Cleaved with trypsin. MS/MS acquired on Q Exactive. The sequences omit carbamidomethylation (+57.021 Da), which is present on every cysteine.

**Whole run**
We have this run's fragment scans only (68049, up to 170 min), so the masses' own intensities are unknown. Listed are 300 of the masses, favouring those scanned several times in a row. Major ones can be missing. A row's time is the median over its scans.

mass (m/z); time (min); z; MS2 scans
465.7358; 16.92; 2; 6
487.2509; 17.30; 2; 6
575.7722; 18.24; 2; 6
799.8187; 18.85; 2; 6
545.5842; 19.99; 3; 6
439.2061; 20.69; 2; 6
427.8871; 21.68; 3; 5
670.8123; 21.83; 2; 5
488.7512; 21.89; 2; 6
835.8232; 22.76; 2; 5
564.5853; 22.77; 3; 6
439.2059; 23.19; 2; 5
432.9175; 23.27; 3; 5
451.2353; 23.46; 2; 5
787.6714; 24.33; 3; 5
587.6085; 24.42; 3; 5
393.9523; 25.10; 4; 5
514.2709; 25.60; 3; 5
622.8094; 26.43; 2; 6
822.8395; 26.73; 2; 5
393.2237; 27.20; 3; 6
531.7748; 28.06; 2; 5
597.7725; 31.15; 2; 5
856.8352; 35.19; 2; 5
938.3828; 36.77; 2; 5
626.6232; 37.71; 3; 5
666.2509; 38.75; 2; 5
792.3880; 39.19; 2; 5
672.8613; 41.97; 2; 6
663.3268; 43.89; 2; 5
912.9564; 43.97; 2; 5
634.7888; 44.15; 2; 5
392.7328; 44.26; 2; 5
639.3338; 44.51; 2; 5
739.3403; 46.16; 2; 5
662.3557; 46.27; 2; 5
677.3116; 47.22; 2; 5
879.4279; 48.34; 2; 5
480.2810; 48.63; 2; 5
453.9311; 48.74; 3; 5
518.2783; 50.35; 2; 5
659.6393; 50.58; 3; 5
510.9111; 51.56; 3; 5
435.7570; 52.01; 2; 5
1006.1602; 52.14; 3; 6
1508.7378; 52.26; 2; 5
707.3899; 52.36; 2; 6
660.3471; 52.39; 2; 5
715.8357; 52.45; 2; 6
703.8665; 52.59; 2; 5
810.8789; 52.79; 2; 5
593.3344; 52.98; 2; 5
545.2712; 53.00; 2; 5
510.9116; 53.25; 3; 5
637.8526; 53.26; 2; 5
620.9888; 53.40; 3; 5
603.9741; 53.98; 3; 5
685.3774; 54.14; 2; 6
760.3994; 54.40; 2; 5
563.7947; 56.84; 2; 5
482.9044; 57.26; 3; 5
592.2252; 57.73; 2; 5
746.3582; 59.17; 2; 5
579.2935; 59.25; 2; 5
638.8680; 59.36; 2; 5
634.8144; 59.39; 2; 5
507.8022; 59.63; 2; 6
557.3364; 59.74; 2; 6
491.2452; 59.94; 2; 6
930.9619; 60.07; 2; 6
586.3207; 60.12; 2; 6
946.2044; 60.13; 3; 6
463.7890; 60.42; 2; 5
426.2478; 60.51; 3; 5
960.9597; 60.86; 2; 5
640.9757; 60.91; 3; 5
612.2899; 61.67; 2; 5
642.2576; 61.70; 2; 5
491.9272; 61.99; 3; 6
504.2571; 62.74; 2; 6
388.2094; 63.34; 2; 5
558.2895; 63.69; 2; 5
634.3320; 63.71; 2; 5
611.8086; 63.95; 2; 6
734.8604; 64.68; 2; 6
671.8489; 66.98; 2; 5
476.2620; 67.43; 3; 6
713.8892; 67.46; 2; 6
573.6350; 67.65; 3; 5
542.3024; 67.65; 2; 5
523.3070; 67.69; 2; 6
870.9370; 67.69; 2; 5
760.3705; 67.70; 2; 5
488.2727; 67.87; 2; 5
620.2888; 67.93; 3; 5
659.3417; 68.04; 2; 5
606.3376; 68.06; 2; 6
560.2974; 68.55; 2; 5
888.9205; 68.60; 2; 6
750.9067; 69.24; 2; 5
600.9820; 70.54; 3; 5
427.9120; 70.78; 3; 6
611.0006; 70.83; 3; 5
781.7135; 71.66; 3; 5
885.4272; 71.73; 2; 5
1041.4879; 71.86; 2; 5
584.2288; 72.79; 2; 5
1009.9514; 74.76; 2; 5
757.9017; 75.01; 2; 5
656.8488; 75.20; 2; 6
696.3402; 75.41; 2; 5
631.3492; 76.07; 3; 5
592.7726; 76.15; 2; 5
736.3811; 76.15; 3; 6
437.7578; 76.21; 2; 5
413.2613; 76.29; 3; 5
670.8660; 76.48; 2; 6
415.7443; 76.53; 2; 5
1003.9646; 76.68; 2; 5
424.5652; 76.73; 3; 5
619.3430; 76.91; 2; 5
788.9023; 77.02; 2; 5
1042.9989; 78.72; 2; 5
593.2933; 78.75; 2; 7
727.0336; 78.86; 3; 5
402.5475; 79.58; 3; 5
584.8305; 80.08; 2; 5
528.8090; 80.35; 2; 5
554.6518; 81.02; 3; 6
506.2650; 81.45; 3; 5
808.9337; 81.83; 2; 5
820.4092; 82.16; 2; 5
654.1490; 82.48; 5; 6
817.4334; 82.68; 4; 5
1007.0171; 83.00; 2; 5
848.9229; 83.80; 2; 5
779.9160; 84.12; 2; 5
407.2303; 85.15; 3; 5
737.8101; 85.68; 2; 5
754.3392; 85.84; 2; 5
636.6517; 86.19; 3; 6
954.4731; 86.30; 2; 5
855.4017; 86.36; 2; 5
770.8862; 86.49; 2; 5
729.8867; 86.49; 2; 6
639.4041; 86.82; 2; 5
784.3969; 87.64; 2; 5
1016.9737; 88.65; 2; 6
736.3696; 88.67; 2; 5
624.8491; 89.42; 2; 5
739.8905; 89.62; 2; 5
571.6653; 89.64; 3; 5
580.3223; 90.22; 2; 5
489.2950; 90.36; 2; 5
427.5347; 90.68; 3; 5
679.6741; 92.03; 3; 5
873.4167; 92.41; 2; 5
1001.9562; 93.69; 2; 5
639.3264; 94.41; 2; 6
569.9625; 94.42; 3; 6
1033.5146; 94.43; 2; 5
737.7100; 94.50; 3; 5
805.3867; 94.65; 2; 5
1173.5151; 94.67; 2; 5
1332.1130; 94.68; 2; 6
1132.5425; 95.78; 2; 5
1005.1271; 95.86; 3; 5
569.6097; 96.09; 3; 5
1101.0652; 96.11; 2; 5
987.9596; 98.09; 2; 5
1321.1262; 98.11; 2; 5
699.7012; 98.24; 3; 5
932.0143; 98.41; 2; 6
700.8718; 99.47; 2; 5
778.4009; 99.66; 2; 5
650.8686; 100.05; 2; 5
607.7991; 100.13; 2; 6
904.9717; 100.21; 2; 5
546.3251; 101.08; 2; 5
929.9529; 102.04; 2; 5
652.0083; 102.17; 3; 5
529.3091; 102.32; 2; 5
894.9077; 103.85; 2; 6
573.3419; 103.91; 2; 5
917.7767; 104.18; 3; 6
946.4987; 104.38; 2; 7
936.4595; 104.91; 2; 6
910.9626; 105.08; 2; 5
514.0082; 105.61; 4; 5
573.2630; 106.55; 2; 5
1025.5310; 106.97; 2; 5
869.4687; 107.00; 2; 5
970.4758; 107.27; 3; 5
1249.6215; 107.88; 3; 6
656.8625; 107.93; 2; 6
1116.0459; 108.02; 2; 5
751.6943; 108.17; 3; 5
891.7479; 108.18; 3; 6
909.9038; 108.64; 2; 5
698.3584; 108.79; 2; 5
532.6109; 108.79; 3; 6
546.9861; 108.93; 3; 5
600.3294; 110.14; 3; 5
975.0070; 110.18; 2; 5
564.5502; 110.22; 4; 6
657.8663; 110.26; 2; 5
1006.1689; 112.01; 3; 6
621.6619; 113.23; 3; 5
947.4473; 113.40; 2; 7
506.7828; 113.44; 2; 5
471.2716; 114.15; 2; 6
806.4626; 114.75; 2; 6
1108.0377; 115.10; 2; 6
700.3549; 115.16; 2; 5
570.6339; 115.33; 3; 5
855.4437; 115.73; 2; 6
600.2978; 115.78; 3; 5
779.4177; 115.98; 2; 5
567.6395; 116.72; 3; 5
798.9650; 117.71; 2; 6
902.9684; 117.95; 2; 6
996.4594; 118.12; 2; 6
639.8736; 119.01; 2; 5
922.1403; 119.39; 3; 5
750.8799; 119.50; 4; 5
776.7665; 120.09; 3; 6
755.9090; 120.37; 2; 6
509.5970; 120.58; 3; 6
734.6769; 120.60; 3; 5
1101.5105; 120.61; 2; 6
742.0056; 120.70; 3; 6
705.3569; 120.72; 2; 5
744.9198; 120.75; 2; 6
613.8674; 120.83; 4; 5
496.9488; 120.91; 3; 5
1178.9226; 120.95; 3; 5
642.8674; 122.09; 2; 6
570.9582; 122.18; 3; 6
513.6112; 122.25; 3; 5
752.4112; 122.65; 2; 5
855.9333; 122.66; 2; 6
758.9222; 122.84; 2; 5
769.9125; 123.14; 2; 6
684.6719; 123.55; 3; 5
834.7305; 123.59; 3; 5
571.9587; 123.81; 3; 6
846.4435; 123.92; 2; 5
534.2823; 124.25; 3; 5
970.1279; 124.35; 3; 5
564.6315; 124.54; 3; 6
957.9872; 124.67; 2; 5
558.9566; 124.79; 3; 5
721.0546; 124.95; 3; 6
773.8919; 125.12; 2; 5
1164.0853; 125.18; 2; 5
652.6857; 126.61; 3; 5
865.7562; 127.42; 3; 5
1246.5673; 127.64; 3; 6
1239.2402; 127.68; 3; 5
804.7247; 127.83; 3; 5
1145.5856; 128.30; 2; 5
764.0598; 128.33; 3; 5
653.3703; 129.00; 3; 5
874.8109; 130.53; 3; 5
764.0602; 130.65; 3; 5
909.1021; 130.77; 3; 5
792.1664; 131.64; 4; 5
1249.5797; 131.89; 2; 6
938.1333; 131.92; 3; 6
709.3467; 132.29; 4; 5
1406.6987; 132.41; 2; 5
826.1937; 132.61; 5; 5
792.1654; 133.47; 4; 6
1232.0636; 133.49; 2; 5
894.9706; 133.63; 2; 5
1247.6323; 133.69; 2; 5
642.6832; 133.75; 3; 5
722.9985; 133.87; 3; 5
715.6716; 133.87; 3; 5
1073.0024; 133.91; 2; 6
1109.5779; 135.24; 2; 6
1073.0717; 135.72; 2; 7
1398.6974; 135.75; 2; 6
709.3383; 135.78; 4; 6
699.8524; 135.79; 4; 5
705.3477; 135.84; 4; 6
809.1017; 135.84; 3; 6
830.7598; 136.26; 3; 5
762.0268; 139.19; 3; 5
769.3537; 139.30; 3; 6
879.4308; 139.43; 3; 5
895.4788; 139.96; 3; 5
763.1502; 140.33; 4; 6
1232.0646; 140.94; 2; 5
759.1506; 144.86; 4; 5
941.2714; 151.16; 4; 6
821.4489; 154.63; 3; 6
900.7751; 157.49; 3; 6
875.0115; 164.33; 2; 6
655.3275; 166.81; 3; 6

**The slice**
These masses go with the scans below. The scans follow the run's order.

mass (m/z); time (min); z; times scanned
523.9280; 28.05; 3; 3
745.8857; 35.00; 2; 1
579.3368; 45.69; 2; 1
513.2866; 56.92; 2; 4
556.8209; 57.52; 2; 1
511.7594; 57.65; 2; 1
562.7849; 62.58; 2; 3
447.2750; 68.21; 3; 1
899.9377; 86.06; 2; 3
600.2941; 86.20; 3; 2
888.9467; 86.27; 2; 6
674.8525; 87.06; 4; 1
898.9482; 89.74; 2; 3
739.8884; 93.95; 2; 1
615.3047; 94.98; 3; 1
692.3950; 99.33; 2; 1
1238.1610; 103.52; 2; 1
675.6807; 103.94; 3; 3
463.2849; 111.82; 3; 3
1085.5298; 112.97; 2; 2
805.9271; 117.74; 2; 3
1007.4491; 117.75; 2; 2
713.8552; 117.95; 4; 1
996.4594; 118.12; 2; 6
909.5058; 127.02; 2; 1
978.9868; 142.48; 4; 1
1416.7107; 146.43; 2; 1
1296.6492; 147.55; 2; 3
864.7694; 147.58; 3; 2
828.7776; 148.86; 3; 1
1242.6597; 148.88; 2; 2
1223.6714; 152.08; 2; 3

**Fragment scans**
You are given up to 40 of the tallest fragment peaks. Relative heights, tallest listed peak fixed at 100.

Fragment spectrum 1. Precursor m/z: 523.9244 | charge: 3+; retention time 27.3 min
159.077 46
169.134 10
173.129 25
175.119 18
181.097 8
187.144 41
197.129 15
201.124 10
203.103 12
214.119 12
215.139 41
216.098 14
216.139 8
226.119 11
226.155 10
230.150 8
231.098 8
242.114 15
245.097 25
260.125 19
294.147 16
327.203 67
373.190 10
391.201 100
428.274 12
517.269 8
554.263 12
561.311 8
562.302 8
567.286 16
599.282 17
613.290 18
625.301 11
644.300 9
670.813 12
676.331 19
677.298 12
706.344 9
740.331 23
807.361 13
Best hit: TGTLTNYLFHQM(ox)K, 90%
Matched peaks: 294.147 (y2 +M(ox)K), 706.344 (y5 +FHQ), 599.282 (y9++), 159.077 (b2 +TG), 260.125 (b3 +T), 230.150 (y2-CH4SO), 242.114 (b3-H2O)

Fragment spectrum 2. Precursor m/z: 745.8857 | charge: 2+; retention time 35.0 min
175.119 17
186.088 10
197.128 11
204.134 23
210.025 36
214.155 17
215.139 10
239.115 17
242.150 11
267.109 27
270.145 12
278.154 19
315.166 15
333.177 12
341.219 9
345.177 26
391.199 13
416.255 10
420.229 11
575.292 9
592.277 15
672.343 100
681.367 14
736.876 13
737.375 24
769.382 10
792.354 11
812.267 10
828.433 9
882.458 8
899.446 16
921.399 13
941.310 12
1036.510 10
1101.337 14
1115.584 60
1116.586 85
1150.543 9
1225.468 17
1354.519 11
Best hit: QLVNHGHICIN(deam)GK, 90%
Matched peaks: 204.134 (y2 +GK), 592.277 (y5 +CIN(deam)), 899.446 (y8 +GHI), 1036.510 (y9 +H), 1150.543 (y10 +N), 242.150 (b2 +QL), 341.219 (b3 +V), 575.292 (b5-NH3), 769.382 (b7-NH3), 882.458 (b8-NH3), 214.155 (a2), 736.876 (prec-H2O++), 737.375 (prec-NH3++)

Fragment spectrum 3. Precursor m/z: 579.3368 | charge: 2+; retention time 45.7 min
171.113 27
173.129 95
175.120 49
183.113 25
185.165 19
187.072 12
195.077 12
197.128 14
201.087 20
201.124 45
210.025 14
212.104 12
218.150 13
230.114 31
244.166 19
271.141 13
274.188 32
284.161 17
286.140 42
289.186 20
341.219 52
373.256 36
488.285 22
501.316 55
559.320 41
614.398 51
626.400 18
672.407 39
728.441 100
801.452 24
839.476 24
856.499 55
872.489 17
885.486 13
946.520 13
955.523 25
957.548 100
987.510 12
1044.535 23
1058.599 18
Best hit: VTTQNLQVVR, 99%
Matched peaks: 175.120 (y1 +R), 274.188 (y2 +V), 373.256 (y3 +V), 501.316 (y4 +Q), 614.398 (y5 +L), 728.441 (y6 +N), 856.499 (y7 +Q), 957.548 (y8 +T), 1058.599 (y9 +T), 201.124 (b2 +VT), 839.476 (y7-NH3), 183.113 (b2-H2O), 284.161 (b3-H2O), 173.129 (a2), 212.104 (internal-TQ-H2O), 230.114 (internal-TQ), 341.219 (internal-LQV)

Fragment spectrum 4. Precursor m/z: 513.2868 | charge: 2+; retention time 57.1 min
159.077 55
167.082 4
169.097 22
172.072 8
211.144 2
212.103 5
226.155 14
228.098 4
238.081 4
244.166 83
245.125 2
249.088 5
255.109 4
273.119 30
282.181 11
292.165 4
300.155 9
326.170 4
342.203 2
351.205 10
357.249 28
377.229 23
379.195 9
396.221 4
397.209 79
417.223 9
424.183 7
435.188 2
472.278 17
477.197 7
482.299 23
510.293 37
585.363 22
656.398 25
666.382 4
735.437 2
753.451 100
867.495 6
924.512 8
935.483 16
Best hit: TGNPALDLPK, 99%
Matched peaks: 244.166 (y2 +PK), 357.249 (y3 +L), 472.278 (y4 +D), 585.363 (y5 +L), 656.398 (y6 +A), 753.451 (y7 +P), 377.229 (y7++), 867.495 (y8 +N), 924.512 (y9 +G), 159.077 (b2 +TG), 273.119 (b3 +N), 226.155 (y2-H2O), 735.437 (y7-H2O), 255.109 (b3-H2O), 424.183 (b5-NH3), 245.125 (a3), 169.097 (internal-PA), 172.072 (internal-GN), 211.144 (internal-LP), 212.103 (internal-NP), 282.181 (internal-PAL), 300.155 (internal-ALD), 326.170 (internal-DLP), 342.203 (internal-LDL), 396.221 (internal-NPAL), 397.209 (internal-PALD), 510.293 (internal-PALDL)

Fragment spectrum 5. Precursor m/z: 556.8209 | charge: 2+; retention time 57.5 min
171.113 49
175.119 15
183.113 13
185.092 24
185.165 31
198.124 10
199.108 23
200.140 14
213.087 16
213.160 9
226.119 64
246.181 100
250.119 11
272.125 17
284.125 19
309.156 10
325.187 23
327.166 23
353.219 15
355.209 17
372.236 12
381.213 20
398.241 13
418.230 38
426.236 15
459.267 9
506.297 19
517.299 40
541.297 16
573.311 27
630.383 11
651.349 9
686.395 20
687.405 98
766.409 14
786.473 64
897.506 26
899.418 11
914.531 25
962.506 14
Best hit: TPQVGIVGDVK, 99%
Matched peaks: 246.181 (y2 +VK), 418.230 (y4 +GD), 517.299 (y5 +V), 630.383 (y6 +I), 687.405 (y7 +G), 786.473 (y8 +V), 914.531 (y9 +Q), 506.297 (y10++ +P), 199.108 (b2 +TP), 327.166 (b3 +Q), 426.236 (b4 +V), 897.506 (y9-NH3), 309.156 (b3-H2O), 171.113 (a2), 398.241 (a4), 185.165 (internal-IV-CO), 198.124 (internal-PQ-CO), 213.160 (internal-IV), 226.119 (internal-PQ), 272.125 (internal-VGD), 325.187 (internal-PQV)

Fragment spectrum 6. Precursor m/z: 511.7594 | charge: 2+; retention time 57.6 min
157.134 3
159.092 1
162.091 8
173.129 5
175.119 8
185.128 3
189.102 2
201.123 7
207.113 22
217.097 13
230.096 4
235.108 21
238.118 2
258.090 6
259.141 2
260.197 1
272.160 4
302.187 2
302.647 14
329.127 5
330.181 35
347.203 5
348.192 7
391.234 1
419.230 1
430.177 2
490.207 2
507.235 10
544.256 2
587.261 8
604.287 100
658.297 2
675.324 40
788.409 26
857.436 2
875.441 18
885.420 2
Best hit: FSLAPCATR, 99%
Matched peaks: 175.119 (y1 +R), 347.203 (y3 +AT), 507.235 (y4 +C), 604.287 (y5 +P), 302.647 (y5++), 675.324 (y6 +A), 788.409 (y7 +L), 875.441 (y8 +S), 235.108 (b2 +FS), 348.192 (b3 +L), 419.230 (b4 +A), 259.141 (y2-NH3), 490.207 (y4-NH3), 587.261 (y5-NH3), 857.436 (y8-H2O), 217.097 (b2-H2O), 330.181 (b3-H2O), 658.297 (b6-H2O), 207.113 (a2), 391.234 (a4), 157.134 (internal-LA-CO), 173.129 (internal-SL-CO), 185.128 (internal-LA), 201.123 (internal-SL), 230.096 (internal-PC-CO), 258.090 (internal-PC), 272.160 (internal-SLA), 329.127 (internal-APC), 430.177 (internal-PCAT)

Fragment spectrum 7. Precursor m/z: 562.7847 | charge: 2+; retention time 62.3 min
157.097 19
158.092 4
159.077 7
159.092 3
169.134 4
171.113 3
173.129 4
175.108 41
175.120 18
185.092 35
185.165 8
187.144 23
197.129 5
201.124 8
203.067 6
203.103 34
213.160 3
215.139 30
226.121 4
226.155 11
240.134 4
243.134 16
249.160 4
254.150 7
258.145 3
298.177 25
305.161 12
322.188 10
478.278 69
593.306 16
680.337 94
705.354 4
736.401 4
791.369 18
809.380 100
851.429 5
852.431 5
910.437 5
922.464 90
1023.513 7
Best hit: TTLESDGVFR, 99%
Matched peaks: 175.120 (y1 +R), 322.188 (y2 +F), 478.278 (y4 +GV), 593.306 (y5 +D), 680.337 (y6 +S), 809.380 (y7 +E), 922.464 (y8 +L), 1023.513 (y9 +T), 203.103 (b2 +TT), 158.092 (y1-NH3), 305.161 (y2-NH3), 791.369 (y7-H2O), 185.092 (b2-H2O), 298.177 (b3-H2O), 175.108 (a2), 157.097 (internal-GV), 187.144 (internal-TL-CO), 197.129 (internal-TL-H2O), 203.067 (internal-SD), 215.139 (internal-TL), 243.134 (internal-LE)

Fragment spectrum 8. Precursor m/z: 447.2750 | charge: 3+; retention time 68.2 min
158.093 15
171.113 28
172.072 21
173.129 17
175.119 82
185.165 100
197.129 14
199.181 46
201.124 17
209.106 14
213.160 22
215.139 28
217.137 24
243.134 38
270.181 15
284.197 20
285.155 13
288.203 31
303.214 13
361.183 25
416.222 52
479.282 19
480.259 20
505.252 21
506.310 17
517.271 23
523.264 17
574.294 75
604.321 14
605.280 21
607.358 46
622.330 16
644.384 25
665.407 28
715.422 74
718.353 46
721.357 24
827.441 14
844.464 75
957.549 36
Best hit: VIGLLEANNIKR, 99%
Matched peaks: 175.119 (y1 +R), 303.214 (y2 +K), 644.384 (y5 +NNI), 715.422 (y6 +A), 844.464 (y7 +E), 957.549 (y8 +L), 479.282 (y8++), 213.160 (b2 +VI), 270.181 (b3 +G), 158.093 (y1-NH3), 827.441 (y7-NH3), 185.165 (a2), 284.197 (internal-IGL)

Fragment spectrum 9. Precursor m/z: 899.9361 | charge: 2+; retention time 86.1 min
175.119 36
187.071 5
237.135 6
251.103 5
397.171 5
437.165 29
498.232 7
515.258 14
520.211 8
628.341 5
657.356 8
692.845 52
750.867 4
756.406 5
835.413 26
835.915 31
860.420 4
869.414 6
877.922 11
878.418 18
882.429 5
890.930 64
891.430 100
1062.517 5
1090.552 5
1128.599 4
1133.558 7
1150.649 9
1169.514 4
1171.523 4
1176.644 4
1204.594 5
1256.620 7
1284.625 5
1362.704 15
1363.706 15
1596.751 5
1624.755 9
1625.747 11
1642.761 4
Best hit: EGIDYAATTVQLPGGER with a sodium ion in place of a proton (+21.982 Da) (unlocalised), 90%
Matched peaks: 175.119 (y1 +R), 515.258 (y5), 628.341 (y6 +L), 756.406 (y7 +Q), 1128.599 (y11), 1362.704 (y13 +YA), 835.413 (y16++ +GID(na)), 187.071 (b2 +EG), 437.165 (b4 +ID(na)), 1171.523 (b11), 1624.755 (b16), 498.232 (y5-NH3), 1596.751 (a16), 890.930 (prec-H2O++), 891.430 (prec-NH3++), 835.915 (y16++ M+1), 1363.706 (y13 M+1), 1625.747 (b16 M+1)

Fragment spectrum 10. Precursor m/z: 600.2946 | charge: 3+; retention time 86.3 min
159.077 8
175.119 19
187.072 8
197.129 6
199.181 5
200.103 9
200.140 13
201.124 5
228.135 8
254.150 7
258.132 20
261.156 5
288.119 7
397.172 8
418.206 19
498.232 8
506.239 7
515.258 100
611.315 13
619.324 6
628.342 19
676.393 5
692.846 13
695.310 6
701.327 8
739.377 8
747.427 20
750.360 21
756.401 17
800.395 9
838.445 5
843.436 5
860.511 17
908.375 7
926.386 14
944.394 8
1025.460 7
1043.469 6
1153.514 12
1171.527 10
Same neutral mass as scan 9, at another charge and at about the same time. Shared peaks include scan 9's b2, b11, y1, y5, y6 and y7.
Best hit: EGIDYAATTVQLPGGER and a sodium ion in place of a proton (+21.982 Da), position not fixed by the fragments, 90%
Matched peaks: 175.119 (y1 +R), 418.206 (y4 +GGE), 515.258 (y5 +P), 258.132 (y5++), 628.342 (y6 +L), 756.401 (y7 +Q), 750.360 (y14++), 187.072 (b2 +EG), 944.394 (b9), 1043.469 (b10 +V), 1171.527 (b11 +Q), 498.232 (y5-NH3), 611.315 (y6-NH3), 739.377 (y7-NH3), 838.445 (y8-NH3), 926.386 (b9-H2O), 1025.460 (b10-H2O), 1153.514 (b11-H2O), 159.077 (a2), 200.140 (internal-VQ-CO), 201.124 (internal-TV), 228.135 (internal-VQ)

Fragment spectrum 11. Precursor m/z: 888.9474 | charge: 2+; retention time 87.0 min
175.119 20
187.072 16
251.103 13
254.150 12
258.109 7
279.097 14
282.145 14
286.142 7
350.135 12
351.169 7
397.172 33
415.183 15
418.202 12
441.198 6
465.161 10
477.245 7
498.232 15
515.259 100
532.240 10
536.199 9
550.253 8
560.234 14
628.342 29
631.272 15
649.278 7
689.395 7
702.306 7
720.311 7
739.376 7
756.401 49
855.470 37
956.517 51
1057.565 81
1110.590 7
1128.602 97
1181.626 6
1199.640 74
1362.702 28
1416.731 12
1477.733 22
Best hit: EGIDYAATTVQLPGGER, 50%; or EGLDYAATTVQLPGGER, 50%
Matched peaks, taking the likeliest candidate: 175.119 (y1 +R), 418.202 (y4 +GGE), 515.259 (y5 +P), 628.342 (y6 +L), 756.401 (y7 +Q), 855.470 (y8 +V), 956.517 (y9 +T), 1057.565 (y10 +T), 1128.602 (y11 +A), 1199.640 (y12 +A), 1362.702 (y13 +Y), 1477.733 (y14 +D), 187.072 (b2 +EG), 415.183 (b4 +ID), 649.278 (b6 +YA), 498.232 (y5-NH3), 1110.590 (y11-H2O), 1181.626 (y12-H2O), 282.145 (b3-H2O), 397.172 (b4-H2O), 560.234 (b5-H2O), 631.272 (b6-H2O), 702.306 (b7-H2O), 251.103 (internal-DY-CO), 279.097 (internal-DY), 286.142 (internal-GID), 350.135 (internal-DYA)

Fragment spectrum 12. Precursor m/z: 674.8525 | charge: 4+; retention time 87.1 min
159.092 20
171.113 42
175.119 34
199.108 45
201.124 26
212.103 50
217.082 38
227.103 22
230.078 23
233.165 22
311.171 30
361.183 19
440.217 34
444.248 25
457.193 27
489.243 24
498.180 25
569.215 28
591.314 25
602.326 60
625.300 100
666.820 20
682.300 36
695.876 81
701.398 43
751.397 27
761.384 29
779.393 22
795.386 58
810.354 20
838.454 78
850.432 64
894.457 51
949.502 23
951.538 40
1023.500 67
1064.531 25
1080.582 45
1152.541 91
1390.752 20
Best hit: KSEVFSTAVDNQPNVEIHVLQGER, 99%
Matched peaks: 175.119 (y1 +R), 361.183 (y3 +GE), 489.243 (y4 +Q), 602.326 (y5 +L), 701.398 (y6 +V), 838.454 (y7 +H), 951.538 (y8 +I), 1080.582 (y9 +E), 1390.752 (y12 +PNV), 695.876 (y12++), 444.248 (b4), 591.314 (b5 +F), 779.393 (b7 +ST), 850.432 (b8 +A), 949.502 (b9 +V), 1064.531 (b10 +D), 751.397 (y13-NH3++), 199.108 (b2-NH3), 761.384 (b7-H2O), 171.113 (internal-AV), 212.103 (internal-PN), 217.082 (internal-SE), 230.078 (internal-DN), 311.171 (internal-PNV), 440.217 (internal-PNVE)

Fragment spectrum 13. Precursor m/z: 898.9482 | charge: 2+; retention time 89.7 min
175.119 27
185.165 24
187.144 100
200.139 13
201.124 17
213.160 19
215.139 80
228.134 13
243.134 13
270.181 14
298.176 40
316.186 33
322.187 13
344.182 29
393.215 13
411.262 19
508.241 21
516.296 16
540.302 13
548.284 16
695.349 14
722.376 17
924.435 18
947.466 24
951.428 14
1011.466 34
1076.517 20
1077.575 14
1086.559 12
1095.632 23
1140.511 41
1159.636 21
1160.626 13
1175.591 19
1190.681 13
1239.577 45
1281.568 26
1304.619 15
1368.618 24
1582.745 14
Best hit: TITLEVESSDTIDM(ox)VK, 99%
Matched peaks: 393.215 (y3 +M(ox)VK), 508.241 (y4 +D), 722.376 (y6 +TI), 924.435 (y8 +SD), 1011.466 (y9 +S), 1140.511 (y10 +E), 1239.577 (y11 +V), 1368.618 (y12 +E), 1582.745 (y14 +TL), 215.139 (b2 +TI), 316.186 (b3 +T), 947.466 (y9-CH4SO), 1076.517 (y10-CH4SO), 1304.619 (y12-CH4SO), 298.176 (b3-H2O), 411.262 (b4-H2O), 540.302 (b5-H2O), 187.144 (a2), 243.134 (internal-LE), 344.182 (internal-TLE)

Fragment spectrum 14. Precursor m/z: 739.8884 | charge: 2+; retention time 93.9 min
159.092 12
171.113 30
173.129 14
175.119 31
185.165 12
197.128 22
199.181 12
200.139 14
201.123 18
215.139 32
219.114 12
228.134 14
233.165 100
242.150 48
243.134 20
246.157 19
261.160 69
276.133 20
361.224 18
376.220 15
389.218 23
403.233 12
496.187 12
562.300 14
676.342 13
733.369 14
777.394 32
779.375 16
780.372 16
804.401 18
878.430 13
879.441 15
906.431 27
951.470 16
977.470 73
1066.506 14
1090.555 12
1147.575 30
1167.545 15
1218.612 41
Best hit: LFAGIAETNWQTK, 99%
Matched peaks: 376.220 (y3 +QTK), 562.300 (y4 +W), 676.342 (y5 +N), 777.394 (y6 +T), 906.431 (y7 +E), 977.470 (y8 +A), 1090.555 (y9 +I), 1147.575 (y10 +G), 1218.612 (y11 +A), 261.160 (b2 +LF), 389.218 (b4 +AG), 233.165 (a2), 361.224 (a4), 171.113 (internal-GI), 219.114 (internal-FA), 242.150 (internal-AGI), 276.133 (internal-FAG), 159.092 (immonium W)

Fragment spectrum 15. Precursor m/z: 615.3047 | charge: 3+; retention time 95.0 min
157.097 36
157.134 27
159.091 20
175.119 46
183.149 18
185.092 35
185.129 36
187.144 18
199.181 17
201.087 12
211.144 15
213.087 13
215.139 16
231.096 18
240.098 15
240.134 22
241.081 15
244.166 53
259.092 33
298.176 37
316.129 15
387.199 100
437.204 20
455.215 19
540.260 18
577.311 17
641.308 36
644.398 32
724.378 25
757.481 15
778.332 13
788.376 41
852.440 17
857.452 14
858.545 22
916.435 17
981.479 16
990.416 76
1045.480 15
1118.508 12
Best hit: unassigned

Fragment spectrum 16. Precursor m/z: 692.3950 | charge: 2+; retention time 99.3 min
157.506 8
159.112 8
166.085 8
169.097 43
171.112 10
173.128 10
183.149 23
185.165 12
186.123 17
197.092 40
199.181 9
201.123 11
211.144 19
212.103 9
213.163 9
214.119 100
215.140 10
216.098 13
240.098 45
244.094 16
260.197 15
Best hit: unknown

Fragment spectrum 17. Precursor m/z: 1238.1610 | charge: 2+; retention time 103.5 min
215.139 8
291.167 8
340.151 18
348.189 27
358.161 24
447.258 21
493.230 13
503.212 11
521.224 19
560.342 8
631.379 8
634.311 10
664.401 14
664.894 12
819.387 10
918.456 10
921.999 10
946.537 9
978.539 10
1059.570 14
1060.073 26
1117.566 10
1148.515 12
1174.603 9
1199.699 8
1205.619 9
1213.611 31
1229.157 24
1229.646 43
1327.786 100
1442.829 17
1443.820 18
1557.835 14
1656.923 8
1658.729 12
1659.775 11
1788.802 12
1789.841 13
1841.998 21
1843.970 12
Best hit: ELEYLAGAVSN(deam)PKRPFAAIVGGSK, 85%
Matched peaks: 291.167 (y3 +GSK), 348.189 (y4 +G), 447.258 (y5 +V), 560.342 (y6 +I), 631.379 (y7 +A), 946.537 (y10 +PFA), 1327.786 (y13 +PKR), 664.401 (y13++), 215.139 (a2), 1229.157 (prec-H2O++), 1229.646 (prec-NH3++)

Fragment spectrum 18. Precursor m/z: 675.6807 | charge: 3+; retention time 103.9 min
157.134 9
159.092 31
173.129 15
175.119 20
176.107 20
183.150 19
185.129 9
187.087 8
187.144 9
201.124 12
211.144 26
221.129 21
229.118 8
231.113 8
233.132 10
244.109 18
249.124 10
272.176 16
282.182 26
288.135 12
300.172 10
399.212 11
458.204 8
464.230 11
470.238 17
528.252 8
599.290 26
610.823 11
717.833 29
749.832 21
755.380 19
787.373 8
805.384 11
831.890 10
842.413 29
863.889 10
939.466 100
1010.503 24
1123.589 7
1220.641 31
Best hit: FTGWVDVPLAPSGVAESHR, 99%
Matched peaks: 175.119 (y1 +R), 399.212 (y3 +SH), 528.252 (y4 +E), 599.290 (y5 +A), 755.380 (y7 +GV), 842.413 (y8 +S), 939.466 (y9 +P), 470.238 (y9++), 1010.503 (y10 +A), 1123.589 (y11 +L), 1220.641 (y12 +P), 610.823 (y12++), 249.124 (b2 +FT), 805.384 (b7), 231.113 (b2-H2O), 288.135 (b3-H2O), 787.373 (b7-H2O), 221.129 (a2), 157.134 (internal-LA-CO), 183.150 (internal-PL-CO), 185.129 (internal-LA), 211.144 (internal-PL), 244.109 (internal-GW), 282.182 (internal-PLA), 458.204 (internal-GWVD), 159.092 (immonium W)

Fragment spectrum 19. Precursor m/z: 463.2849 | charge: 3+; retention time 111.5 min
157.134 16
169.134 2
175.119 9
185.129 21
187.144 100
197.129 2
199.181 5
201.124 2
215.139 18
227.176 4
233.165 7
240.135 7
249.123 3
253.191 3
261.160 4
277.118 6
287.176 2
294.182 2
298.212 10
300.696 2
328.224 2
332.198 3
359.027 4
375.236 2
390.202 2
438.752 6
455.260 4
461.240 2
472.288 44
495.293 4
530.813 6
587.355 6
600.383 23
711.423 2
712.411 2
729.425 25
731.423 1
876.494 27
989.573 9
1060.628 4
Best hit: TLLALFEKPSLR, 99%
Matched peaks: 175.119 (y1 +R), 375.236 (y3 +SL), 472.288 (y4 +P), 600.383 (y5 +K), 300.696 (y5++), 729.425 (y6 +E), 876.494 (y7 +F), 438.752 (y7++), 989.573 (y8 +L), 495.293 (y8++), 530.813 (y9++ +A), 587.355 (y10++ +L), 215.139 (b2 +TL), 328.224 (b3 +L), 455.260 (y4-NH3), 197.129 (b2-H2O), 187.144 (a2), 157.134 (internal-LA-CO), 185.129 (internal-LA), 199.181 (internal-LL-CO), 201.124 (internal-SL), 227.176 (internal-LL), 233.165 (internal-LF-CO), 249.123 (internal-FE-CO), 261.160 (internal-LF), 277.118 (internal-FE), 298.212 (internal-LLA), 332.198 (internal-ALF), 390.202 (internal-LFE), 461.240 (internal-ALFE)

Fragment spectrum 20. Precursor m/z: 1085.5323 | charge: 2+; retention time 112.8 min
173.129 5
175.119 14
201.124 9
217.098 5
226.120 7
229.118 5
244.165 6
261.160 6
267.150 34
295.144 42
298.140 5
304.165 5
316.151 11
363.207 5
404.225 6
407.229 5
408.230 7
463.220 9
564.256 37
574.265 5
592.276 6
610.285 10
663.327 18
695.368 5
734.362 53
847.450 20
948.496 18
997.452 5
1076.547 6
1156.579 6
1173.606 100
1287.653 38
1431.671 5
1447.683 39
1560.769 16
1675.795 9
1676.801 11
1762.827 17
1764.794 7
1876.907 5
Best hit: M(ox)FISDLCNPQTIAVCQTR, 90%
Matched peaks: 175.119 (y1 +R), 404.225 (y3 +QT), 564.256 (y4 +C), 663.327 (y5 +V), 734.362 (y6 +A), 847.450 (y7 +I), 948.496 (y8 +T), 1076.547 (y9 +Q), 1173.606 (y10 +P), 1287.653 (y11 +N), 1447.683 (y12 +C), 1560.769 (y13 +L), 1675.795 (y14 +D), 1762.827 (y15 +S), 1156.579 (y10-NH3), 173.129 (internal-IS-CO), 201.124 (internal-IS), 226.120 (internal-PQ), 229.118 (internal-DL), 261.160 (internal-FI), 298.140 (internal-ISD-H2O), 316.151 (internal-ISD), 463.220 (internal-FISD), 1676.801 (y14 M+1)

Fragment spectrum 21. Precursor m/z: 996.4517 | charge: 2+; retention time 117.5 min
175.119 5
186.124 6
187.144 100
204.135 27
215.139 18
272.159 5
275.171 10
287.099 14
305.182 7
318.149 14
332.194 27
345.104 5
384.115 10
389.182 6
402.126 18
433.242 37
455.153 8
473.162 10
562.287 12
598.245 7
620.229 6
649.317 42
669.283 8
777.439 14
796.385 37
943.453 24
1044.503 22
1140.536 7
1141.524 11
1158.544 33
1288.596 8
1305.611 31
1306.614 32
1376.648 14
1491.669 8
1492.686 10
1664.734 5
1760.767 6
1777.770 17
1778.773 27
Best hit: TIGGGDDAFNTFFSETGAGK, 99%
Matched peaks: 204.135 (y2 +GK), 275.171 (y3 +A), 332.194 (y4 +G), 433.242 (y5 +T), 562.287 (y6 +E), 649.317 (y7 +S), 796.385 (y8 +F), 943.453 (y9 +F), 1044.503 (y10 +T), 1158.544 (y11 +N), 1305.611 (y12 +F), 1376.648 (y13 +A), 1491.669 (y14 +D), 1777.770 (y18), 215.139 (b2 +TI), 272.159 (b3 +G), 186.124 (y2-H2O), 1140.536 (y11-H2O), 1141.524 (y11-NH3), 1288.596 (y12-NH3), 598.245 (b7-H2O), 669.283 (b8-H2O), 187.144 (a2), 287.099 (internal-GGGD), 345.104 (internal-GGDD), 1306.614 (y12 M+1), 1778.773 (y18 M+1)

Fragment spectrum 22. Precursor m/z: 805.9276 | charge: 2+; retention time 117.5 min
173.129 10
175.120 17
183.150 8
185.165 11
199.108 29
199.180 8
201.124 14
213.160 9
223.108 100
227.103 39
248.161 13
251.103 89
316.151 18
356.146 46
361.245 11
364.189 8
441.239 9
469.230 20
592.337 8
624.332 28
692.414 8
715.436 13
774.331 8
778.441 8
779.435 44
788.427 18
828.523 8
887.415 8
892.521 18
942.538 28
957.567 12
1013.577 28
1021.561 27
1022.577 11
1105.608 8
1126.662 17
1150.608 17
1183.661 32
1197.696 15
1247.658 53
Best hit: PTSTTTTAATKAM(ox)RR isolated at M+1, 45%
Matched peaks: 175.120 (y1 +R), 778.441 (y6), 1021.561 (y9 +TAA), 199.108 (b2 +PT)

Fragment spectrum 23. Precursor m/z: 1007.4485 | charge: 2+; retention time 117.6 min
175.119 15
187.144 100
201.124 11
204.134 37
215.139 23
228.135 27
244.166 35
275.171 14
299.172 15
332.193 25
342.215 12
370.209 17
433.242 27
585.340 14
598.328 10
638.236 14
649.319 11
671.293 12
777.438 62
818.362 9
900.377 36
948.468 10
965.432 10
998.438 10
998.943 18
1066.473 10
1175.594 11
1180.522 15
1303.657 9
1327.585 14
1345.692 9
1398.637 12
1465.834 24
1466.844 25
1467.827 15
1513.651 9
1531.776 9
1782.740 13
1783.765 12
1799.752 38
Best hit: not identified

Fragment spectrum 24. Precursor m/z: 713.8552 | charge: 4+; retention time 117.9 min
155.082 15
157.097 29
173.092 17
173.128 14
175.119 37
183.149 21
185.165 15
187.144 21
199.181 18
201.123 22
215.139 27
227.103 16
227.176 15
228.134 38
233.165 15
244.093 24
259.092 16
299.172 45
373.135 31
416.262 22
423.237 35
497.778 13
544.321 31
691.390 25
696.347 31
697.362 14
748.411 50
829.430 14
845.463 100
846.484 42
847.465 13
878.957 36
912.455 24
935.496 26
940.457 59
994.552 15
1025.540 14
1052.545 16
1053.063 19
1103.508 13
Best hit: VESCCLSFIVQRPTSNEPGFQLQR, 90%
Matched peaks: 175.119 (y1 +R), 416.262 (y3 +LQ), 544.321 (y4 +Q), 691.390 (y5 +F), 748.411 (y6 +G), 845.463 (y7 +P), 423.237 (y7++), 829.430 (y14++), 878.957 (y15++ +V), 935.496 (y16++ +I), 1052.545 (y18++ +SF), 201.123 (a2)

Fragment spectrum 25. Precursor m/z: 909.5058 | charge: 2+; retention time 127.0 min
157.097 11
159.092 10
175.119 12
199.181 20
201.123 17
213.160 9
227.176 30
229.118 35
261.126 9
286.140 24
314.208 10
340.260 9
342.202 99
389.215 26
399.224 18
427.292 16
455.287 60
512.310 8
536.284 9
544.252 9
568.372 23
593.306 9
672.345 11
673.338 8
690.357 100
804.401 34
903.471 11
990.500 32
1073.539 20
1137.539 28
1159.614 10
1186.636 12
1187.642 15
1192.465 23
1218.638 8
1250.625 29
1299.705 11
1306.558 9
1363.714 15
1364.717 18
Best hit: IDIILLM(ox)SVNPGFGGQK, 99%
Matched peaks: 389.215 (y4), 536.284 (y5 +F), 593.306 (y6 +G), 690.357 (y7 +P), 804.401 (y8 +N), 903.471 (y9 +V), 990.500 (y10 +S), 1137.539 (y11 +M(ox)), 1250.625 (y12 +L), 1363.714 (y13 +L), 229.118 (b2 +ID), 342.202 (b3 +I), 455.287 (b4 +I), 568.372 (b5 +L), 673.338 (y7-NH3), 1073.539 (y11-CH4SO), 1299.705 (y13-CH4SO), 201.123 (a2), 314.208 (a3), 427.292 (a4), 199.181 (internal-II-CO), 227.176 (internal-II), 261.126 (internal-LM(ox)), 340.260 (internal-IIL), 544.252 (internal-PGFGGQ), 1364.717 (y13 M+1)

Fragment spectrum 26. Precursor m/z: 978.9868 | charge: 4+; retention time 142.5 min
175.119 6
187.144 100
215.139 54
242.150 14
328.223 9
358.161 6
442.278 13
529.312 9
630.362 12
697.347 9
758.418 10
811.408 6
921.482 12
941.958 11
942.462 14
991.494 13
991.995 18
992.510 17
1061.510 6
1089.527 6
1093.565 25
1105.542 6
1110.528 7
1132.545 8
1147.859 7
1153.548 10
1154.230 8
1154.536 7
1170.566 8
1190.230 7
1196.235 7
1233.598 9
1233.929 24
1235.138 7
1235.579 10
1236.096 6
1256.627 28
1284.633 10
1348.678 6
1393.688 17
Best hit: TILQEMEEVEKLEEEVVFDNLHYTAYQTSPLGR isolated at M+2, 55%; or TILQEMEEVEKLEEEVVFDN(deam)LHYTAYQTSPLGR isolated at M+1, 30%; or TILQ(deam)EMEEVEKLEEEVVFDNLHYTAYQTSPLGR isolated at M+1, 5%
Matched peaks, taking the likeliest candidate: 175.119 (y1 +R), 442.278 (y4 +PLG), 529.312 (y5 +S), 630.362 (y6 +T), 758.418 (y7 +Q), 921.482 (y8 +Y), 992.510 (y9 +A), 1093.565 (y10 +T), 1256.627 (y11 +Y), 1393.688 (y12 +H), 697.347 (y12++), 941.958 (y16++), 991.494 (y17++ +V), 1105.542 (y19++ +EV), 215.139 (b2 +TI), 328.223 (b3 +L), 187.144 (a2), 242.150 (internal-LQ), 358.161 (internal-EEV), 942.462 (y16++ M+1), 991.995 (y17++ M+1)

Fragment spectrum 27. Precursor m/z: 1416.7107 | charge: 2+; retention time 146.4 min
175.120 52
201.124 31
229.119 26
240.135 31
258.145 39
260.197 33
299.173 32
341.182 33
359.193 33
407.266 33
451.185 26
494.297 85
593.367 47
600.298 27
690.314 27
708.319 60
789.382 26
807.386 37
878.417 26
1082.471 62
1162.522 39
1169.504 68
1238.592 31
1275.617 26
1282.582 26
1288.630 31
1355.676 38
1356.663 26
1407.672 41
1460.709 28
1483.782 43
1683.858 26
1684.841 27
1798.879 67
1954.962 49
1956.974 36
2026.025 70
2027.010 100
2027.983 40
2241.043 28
Best hit: TGVTFSDVAGVDEAKEEFEEVVSFLK, 99%
Matched peaks: 260.197 (y2 +LK), 407.266 (y3 +F), 494.297 (y4 +S), 593.367 (y5 +V), 1355.676 (y11), 1483.782 (y12 +K), 1683.858 (y14 +EA), 1798.879 (y15 +D), 1954.962 (y17 +GV), 258.145 (b3 +TGV), 359.193 (b4 +T), 708.319 (b7 +FSD), 807.386 (b8 +V), 240.135 (b3-H2O), 341.182 (b4-H2O), 690.314 (b7-H2O), 789.382 (b8-H2O), 201.124 (internal-VT), 229.119 (internal-EV), 451.185 (internal-TFSD)

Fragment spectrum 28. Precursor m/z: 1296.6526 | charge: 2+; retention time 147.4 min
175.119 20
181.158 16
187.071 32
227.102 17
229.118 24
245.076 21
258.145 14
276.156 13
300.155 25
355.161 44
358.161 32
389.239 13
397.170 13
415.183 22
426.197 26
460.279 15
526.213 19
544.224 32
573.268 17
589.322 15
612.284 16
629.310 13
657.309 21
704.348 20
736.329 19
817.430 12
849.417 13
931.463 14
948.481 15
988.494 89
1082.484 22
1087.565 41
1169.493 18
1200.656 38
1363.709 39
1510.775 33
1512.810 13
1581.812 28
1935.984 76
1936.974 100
Best hit: not identified

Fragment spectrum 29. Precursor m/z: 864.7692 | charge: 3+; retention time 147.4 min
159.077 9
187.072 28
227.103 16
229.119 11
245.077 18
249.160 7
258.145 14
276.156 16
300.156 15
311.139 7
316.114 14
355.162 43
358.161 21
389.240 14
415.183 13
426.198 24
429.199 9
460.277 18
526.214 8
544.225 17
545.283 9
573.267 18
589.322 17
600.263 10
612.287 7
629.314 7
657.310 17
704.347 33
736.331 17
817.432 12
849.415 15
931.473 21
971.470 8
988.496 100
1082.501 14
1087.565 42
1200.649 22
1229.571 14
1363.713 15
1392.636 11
Best hit: none found

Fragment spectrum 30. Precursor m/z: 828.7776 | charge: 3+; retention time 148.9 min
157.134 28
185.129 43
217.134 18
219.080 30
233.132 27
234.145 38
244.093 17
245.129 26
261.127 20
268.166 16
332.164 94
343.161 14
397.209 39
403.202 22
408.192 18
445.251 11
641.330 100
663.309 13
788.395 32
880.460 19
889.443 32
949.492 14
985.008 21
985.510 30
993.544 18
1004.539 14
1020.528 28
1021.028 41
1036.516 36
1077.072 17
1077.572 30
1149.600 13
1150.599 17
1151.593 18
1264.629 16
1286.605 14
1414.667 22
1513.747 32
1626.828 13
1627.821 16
Best hit: IAM(ox)LAATGLIVQDLFTFPFYSK, carrying a sodium ion in place of a proton (+21.982 Da) at an undetermined site, 90%
Matched peaks: 234.145 (y2 +SK), 397.209 (y3 +Y), 641.330 (y5 +PF), 788.395 (y6 +F), 889.443 (y7 +T), 1036.516 (y8 +F), 1149.600 (y9 +L), 1286.605 (y10 +D(na)), 1414.667 (y11 +Q), 1513.747 (y12 +V), 1626.828 (y13 +I), 949.492 (y16++ +TGL), 985.008 (y17++ +A), 1020.528 (y18++ +A), 1077.072 (y19++ +L), 185.129 (b2 +IA), 332.164 (b3 +M(ox)), 445.251 (b4 +L), 268.166 (b3-CH4SO), 157.134 (a2), 217.134 (internal-FP-CO), 219.080 (internal-AM(ox)), 233.132 (internal-M(ox)L-CO), 245.129 (internal-FP), 261.127 (internal-M(ox)L), 403.202 (internal-AM(ox)LA), 408.192 (internal-PFY), 985.510 (y17++ M+1), 1021.028 (y18++ M+1), 1077.572 (y19++ M+1), 1150.599 (y9 M+1), 1151.593 (y9 M+2), 1627.821 (y13 M+1)

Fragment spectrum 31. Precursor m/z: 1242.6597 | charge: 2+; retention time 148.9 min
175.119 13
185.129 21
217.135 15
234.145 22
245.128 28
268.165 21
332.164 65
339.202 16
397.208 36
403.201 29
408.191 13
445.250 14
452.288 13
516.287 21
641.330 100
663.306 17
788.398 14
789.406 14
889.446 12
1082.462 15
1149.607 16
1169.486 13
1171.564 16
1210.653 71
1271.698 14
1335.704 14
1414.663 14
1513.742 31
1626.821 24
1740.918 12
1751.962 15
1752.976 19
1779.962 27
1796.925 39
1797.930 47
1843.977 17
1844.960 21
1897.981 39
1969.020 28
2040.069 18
Same neutral mass as scan 30, at another charge and at about the same time. The peaks in common include scan 30's y3, y5, y6, y7, y9, y11, y12 and y13.
Best hit: IAM(ox)LAATGLIVQDLFTFPFYSK + a sodium ion in place of a proton (+21.982 Da) (site open), 90%
Matched peaks: 234.145 (y2 +SK), 397.208 (y3 +Y), 641.330 (y5 +PF), 788.398 (y6 +F), 889.446 (y7 +T), 1149.607 (y9 +LF), 1414.663 (y11 +QD(na)), 1513.742 (y12 +V), 1626.821 (y13 +I), 1796.925 (y15 +GL), 1897.981 (y16 +T), 1969.020 (y17 +A), 2040.069 (y18 +A), 185.129 (b2 +IA), 332.164 (b3 +M(ox)), 445.250 (b4 +L), 516.287 (b5 +A), 1335.704 (b13), 1843.977 (b17), 268.165 (b3-CH4SO), 452.288 (b5-CH4SO), 1271.698 (b13-CH4SO), 1779.962 (b17-CH4SO), 1210.653 (prec-CH4SO++), 217.135 (internal-FP-CO), 245.128 (internal-FP), 403.201 (internal-AM(ox)LA), 408.191 (internal-PFY), 789.406 (y6 M+1), 1797.930 (y15 M+1)

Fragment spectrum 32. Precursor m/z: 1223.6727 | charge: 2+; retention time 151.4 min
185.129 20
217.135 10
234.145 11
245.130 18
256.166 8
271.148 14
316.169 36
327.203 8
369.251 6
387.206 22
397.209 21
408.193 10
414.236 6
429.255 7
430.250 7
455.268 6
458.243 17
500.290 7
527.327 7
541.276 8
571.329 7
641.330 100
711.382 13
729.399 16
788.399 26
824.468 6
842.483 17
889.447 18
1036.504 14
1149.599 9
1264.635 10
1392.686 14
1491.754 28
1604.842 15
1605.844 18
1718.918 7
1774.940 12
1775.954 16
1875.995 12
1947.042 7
Compared with scan 31, the neutral mass is about 37.97 Da lighter. Shared peaks include that scan's b2, y2, y3, y5, y6, y7 and y9.
Best hit: IAMLAATGLIVQDLFTFPFYSK, 99%
Matched peaks: 234.145 (y2 +SK), 397.209 (y3 +Y), 641.330 (y5 +PF), 788.399 (y6 +F), 889.447 (y7 +T), 1149.599 (y9 +LF), 1264.635 (y10 +D), 1392.686 (y11 +Q), 1491.754 (y12 +V), 1604.842 (y13 +I), 1774.940 (y15 +GL), 1875.995 (y16 +T), 1947.042 (y17 +A), 185.129 (b2 +IA), 316.169 (b3 +M), 429.255 (b4 +L), 500.290 (b5 +A), 571.329 (b6 +A), 729.399 (b8 +TG), 842.483 (b9 +L), 711.382 (b8-H2O), 824.468 (b9-H2O), 217.135 (internal-FP-CO), 245.130 (internal-FP), 256.166 (internal-LAA), 387.206 (internal-AMLA), 408.193 (internal-PFY), 1605.844 (y13 M+1), 1775.954 (y15 M+1)

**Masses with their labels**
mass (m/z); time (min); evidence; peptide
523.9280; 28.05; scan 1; TGTLTNYLFHQM(ox)K
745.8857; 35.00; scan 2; QLVNHGHICIN(deam)GK
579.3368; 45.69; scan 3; VTTQNLQVVR
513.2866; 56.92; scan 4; TGNPALDLPK
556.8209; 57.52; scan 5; TPQVGIVGDVK
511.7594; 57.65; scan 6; FSLAPCATR
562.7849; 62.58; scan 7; TTLESDGVFR
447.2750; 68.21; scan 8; VIGLLEANNIKR
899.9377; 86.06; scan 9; EGIDYAATTVQLPGGER with a sodium ion in place of a proton (+21.982 Da) (unlocalised)
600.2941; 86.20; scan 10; EGIDYAATTVQLPGGER, carrying a sodium ion in place of a proton (+21.982 Da) at an undetermined site
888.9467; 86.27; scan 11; EGIDYAATTVQLPGGER (I or L uncertain)
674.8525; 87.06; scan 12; KSEVFSTAVDNQPNVEIHVLQGER
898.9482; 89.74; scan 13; TITLEVESSDTIDM(ox)VK
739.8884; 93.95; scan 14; LFAGIAETNWQTK
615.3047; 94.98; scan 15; no label
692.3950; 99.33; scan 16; no label
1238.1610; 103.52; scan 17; ELEYLAGAVSN(deam)PKRPFAAIVGGSK
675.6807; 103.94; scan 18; FTGWVDVPLAPSGVAESHR
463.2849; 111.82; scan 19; TLLALFEKPSLR
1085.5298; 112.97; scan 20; M(ox)FISDLCNPQTIAVCQTR
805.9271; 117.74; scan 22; PTSTTTTAATKAM(ox)RR isolated at M+1 (only a guess)
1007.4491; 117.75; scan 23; no label
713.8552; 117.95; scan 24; VESCCLSFIVQRPTSNEPGFQLQR
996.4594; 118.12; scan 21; TIGGGDDAFNTFFSETGAGK
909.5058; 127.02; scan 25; IDIILLM(ox)SVNPGFGGQK
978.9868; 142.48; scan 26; TILQEMEEVEKLEEEVVFDNLHYTAYQTSPLGR isolated at M+2 (uncertain)
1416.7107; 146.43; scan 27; TGVTFSDVAGVDEAKEEFEEVVSFLK
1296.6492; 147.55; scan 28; no label
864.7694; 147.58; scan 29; no label
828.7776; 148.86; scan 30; IAM(ox)LAATGLIVQDLFTFPFYSK + a sodium ion in place of a proton (+21.982 Da) (site open)
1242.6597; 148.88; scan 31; IAM(ox)LAATGLIVQDLFTFPFYSK with a sodium ion in place of a proton (+21.982 Da) (unlocalised)
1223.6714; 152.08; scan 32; IAMLAATGLIVQDLFTFPFYSK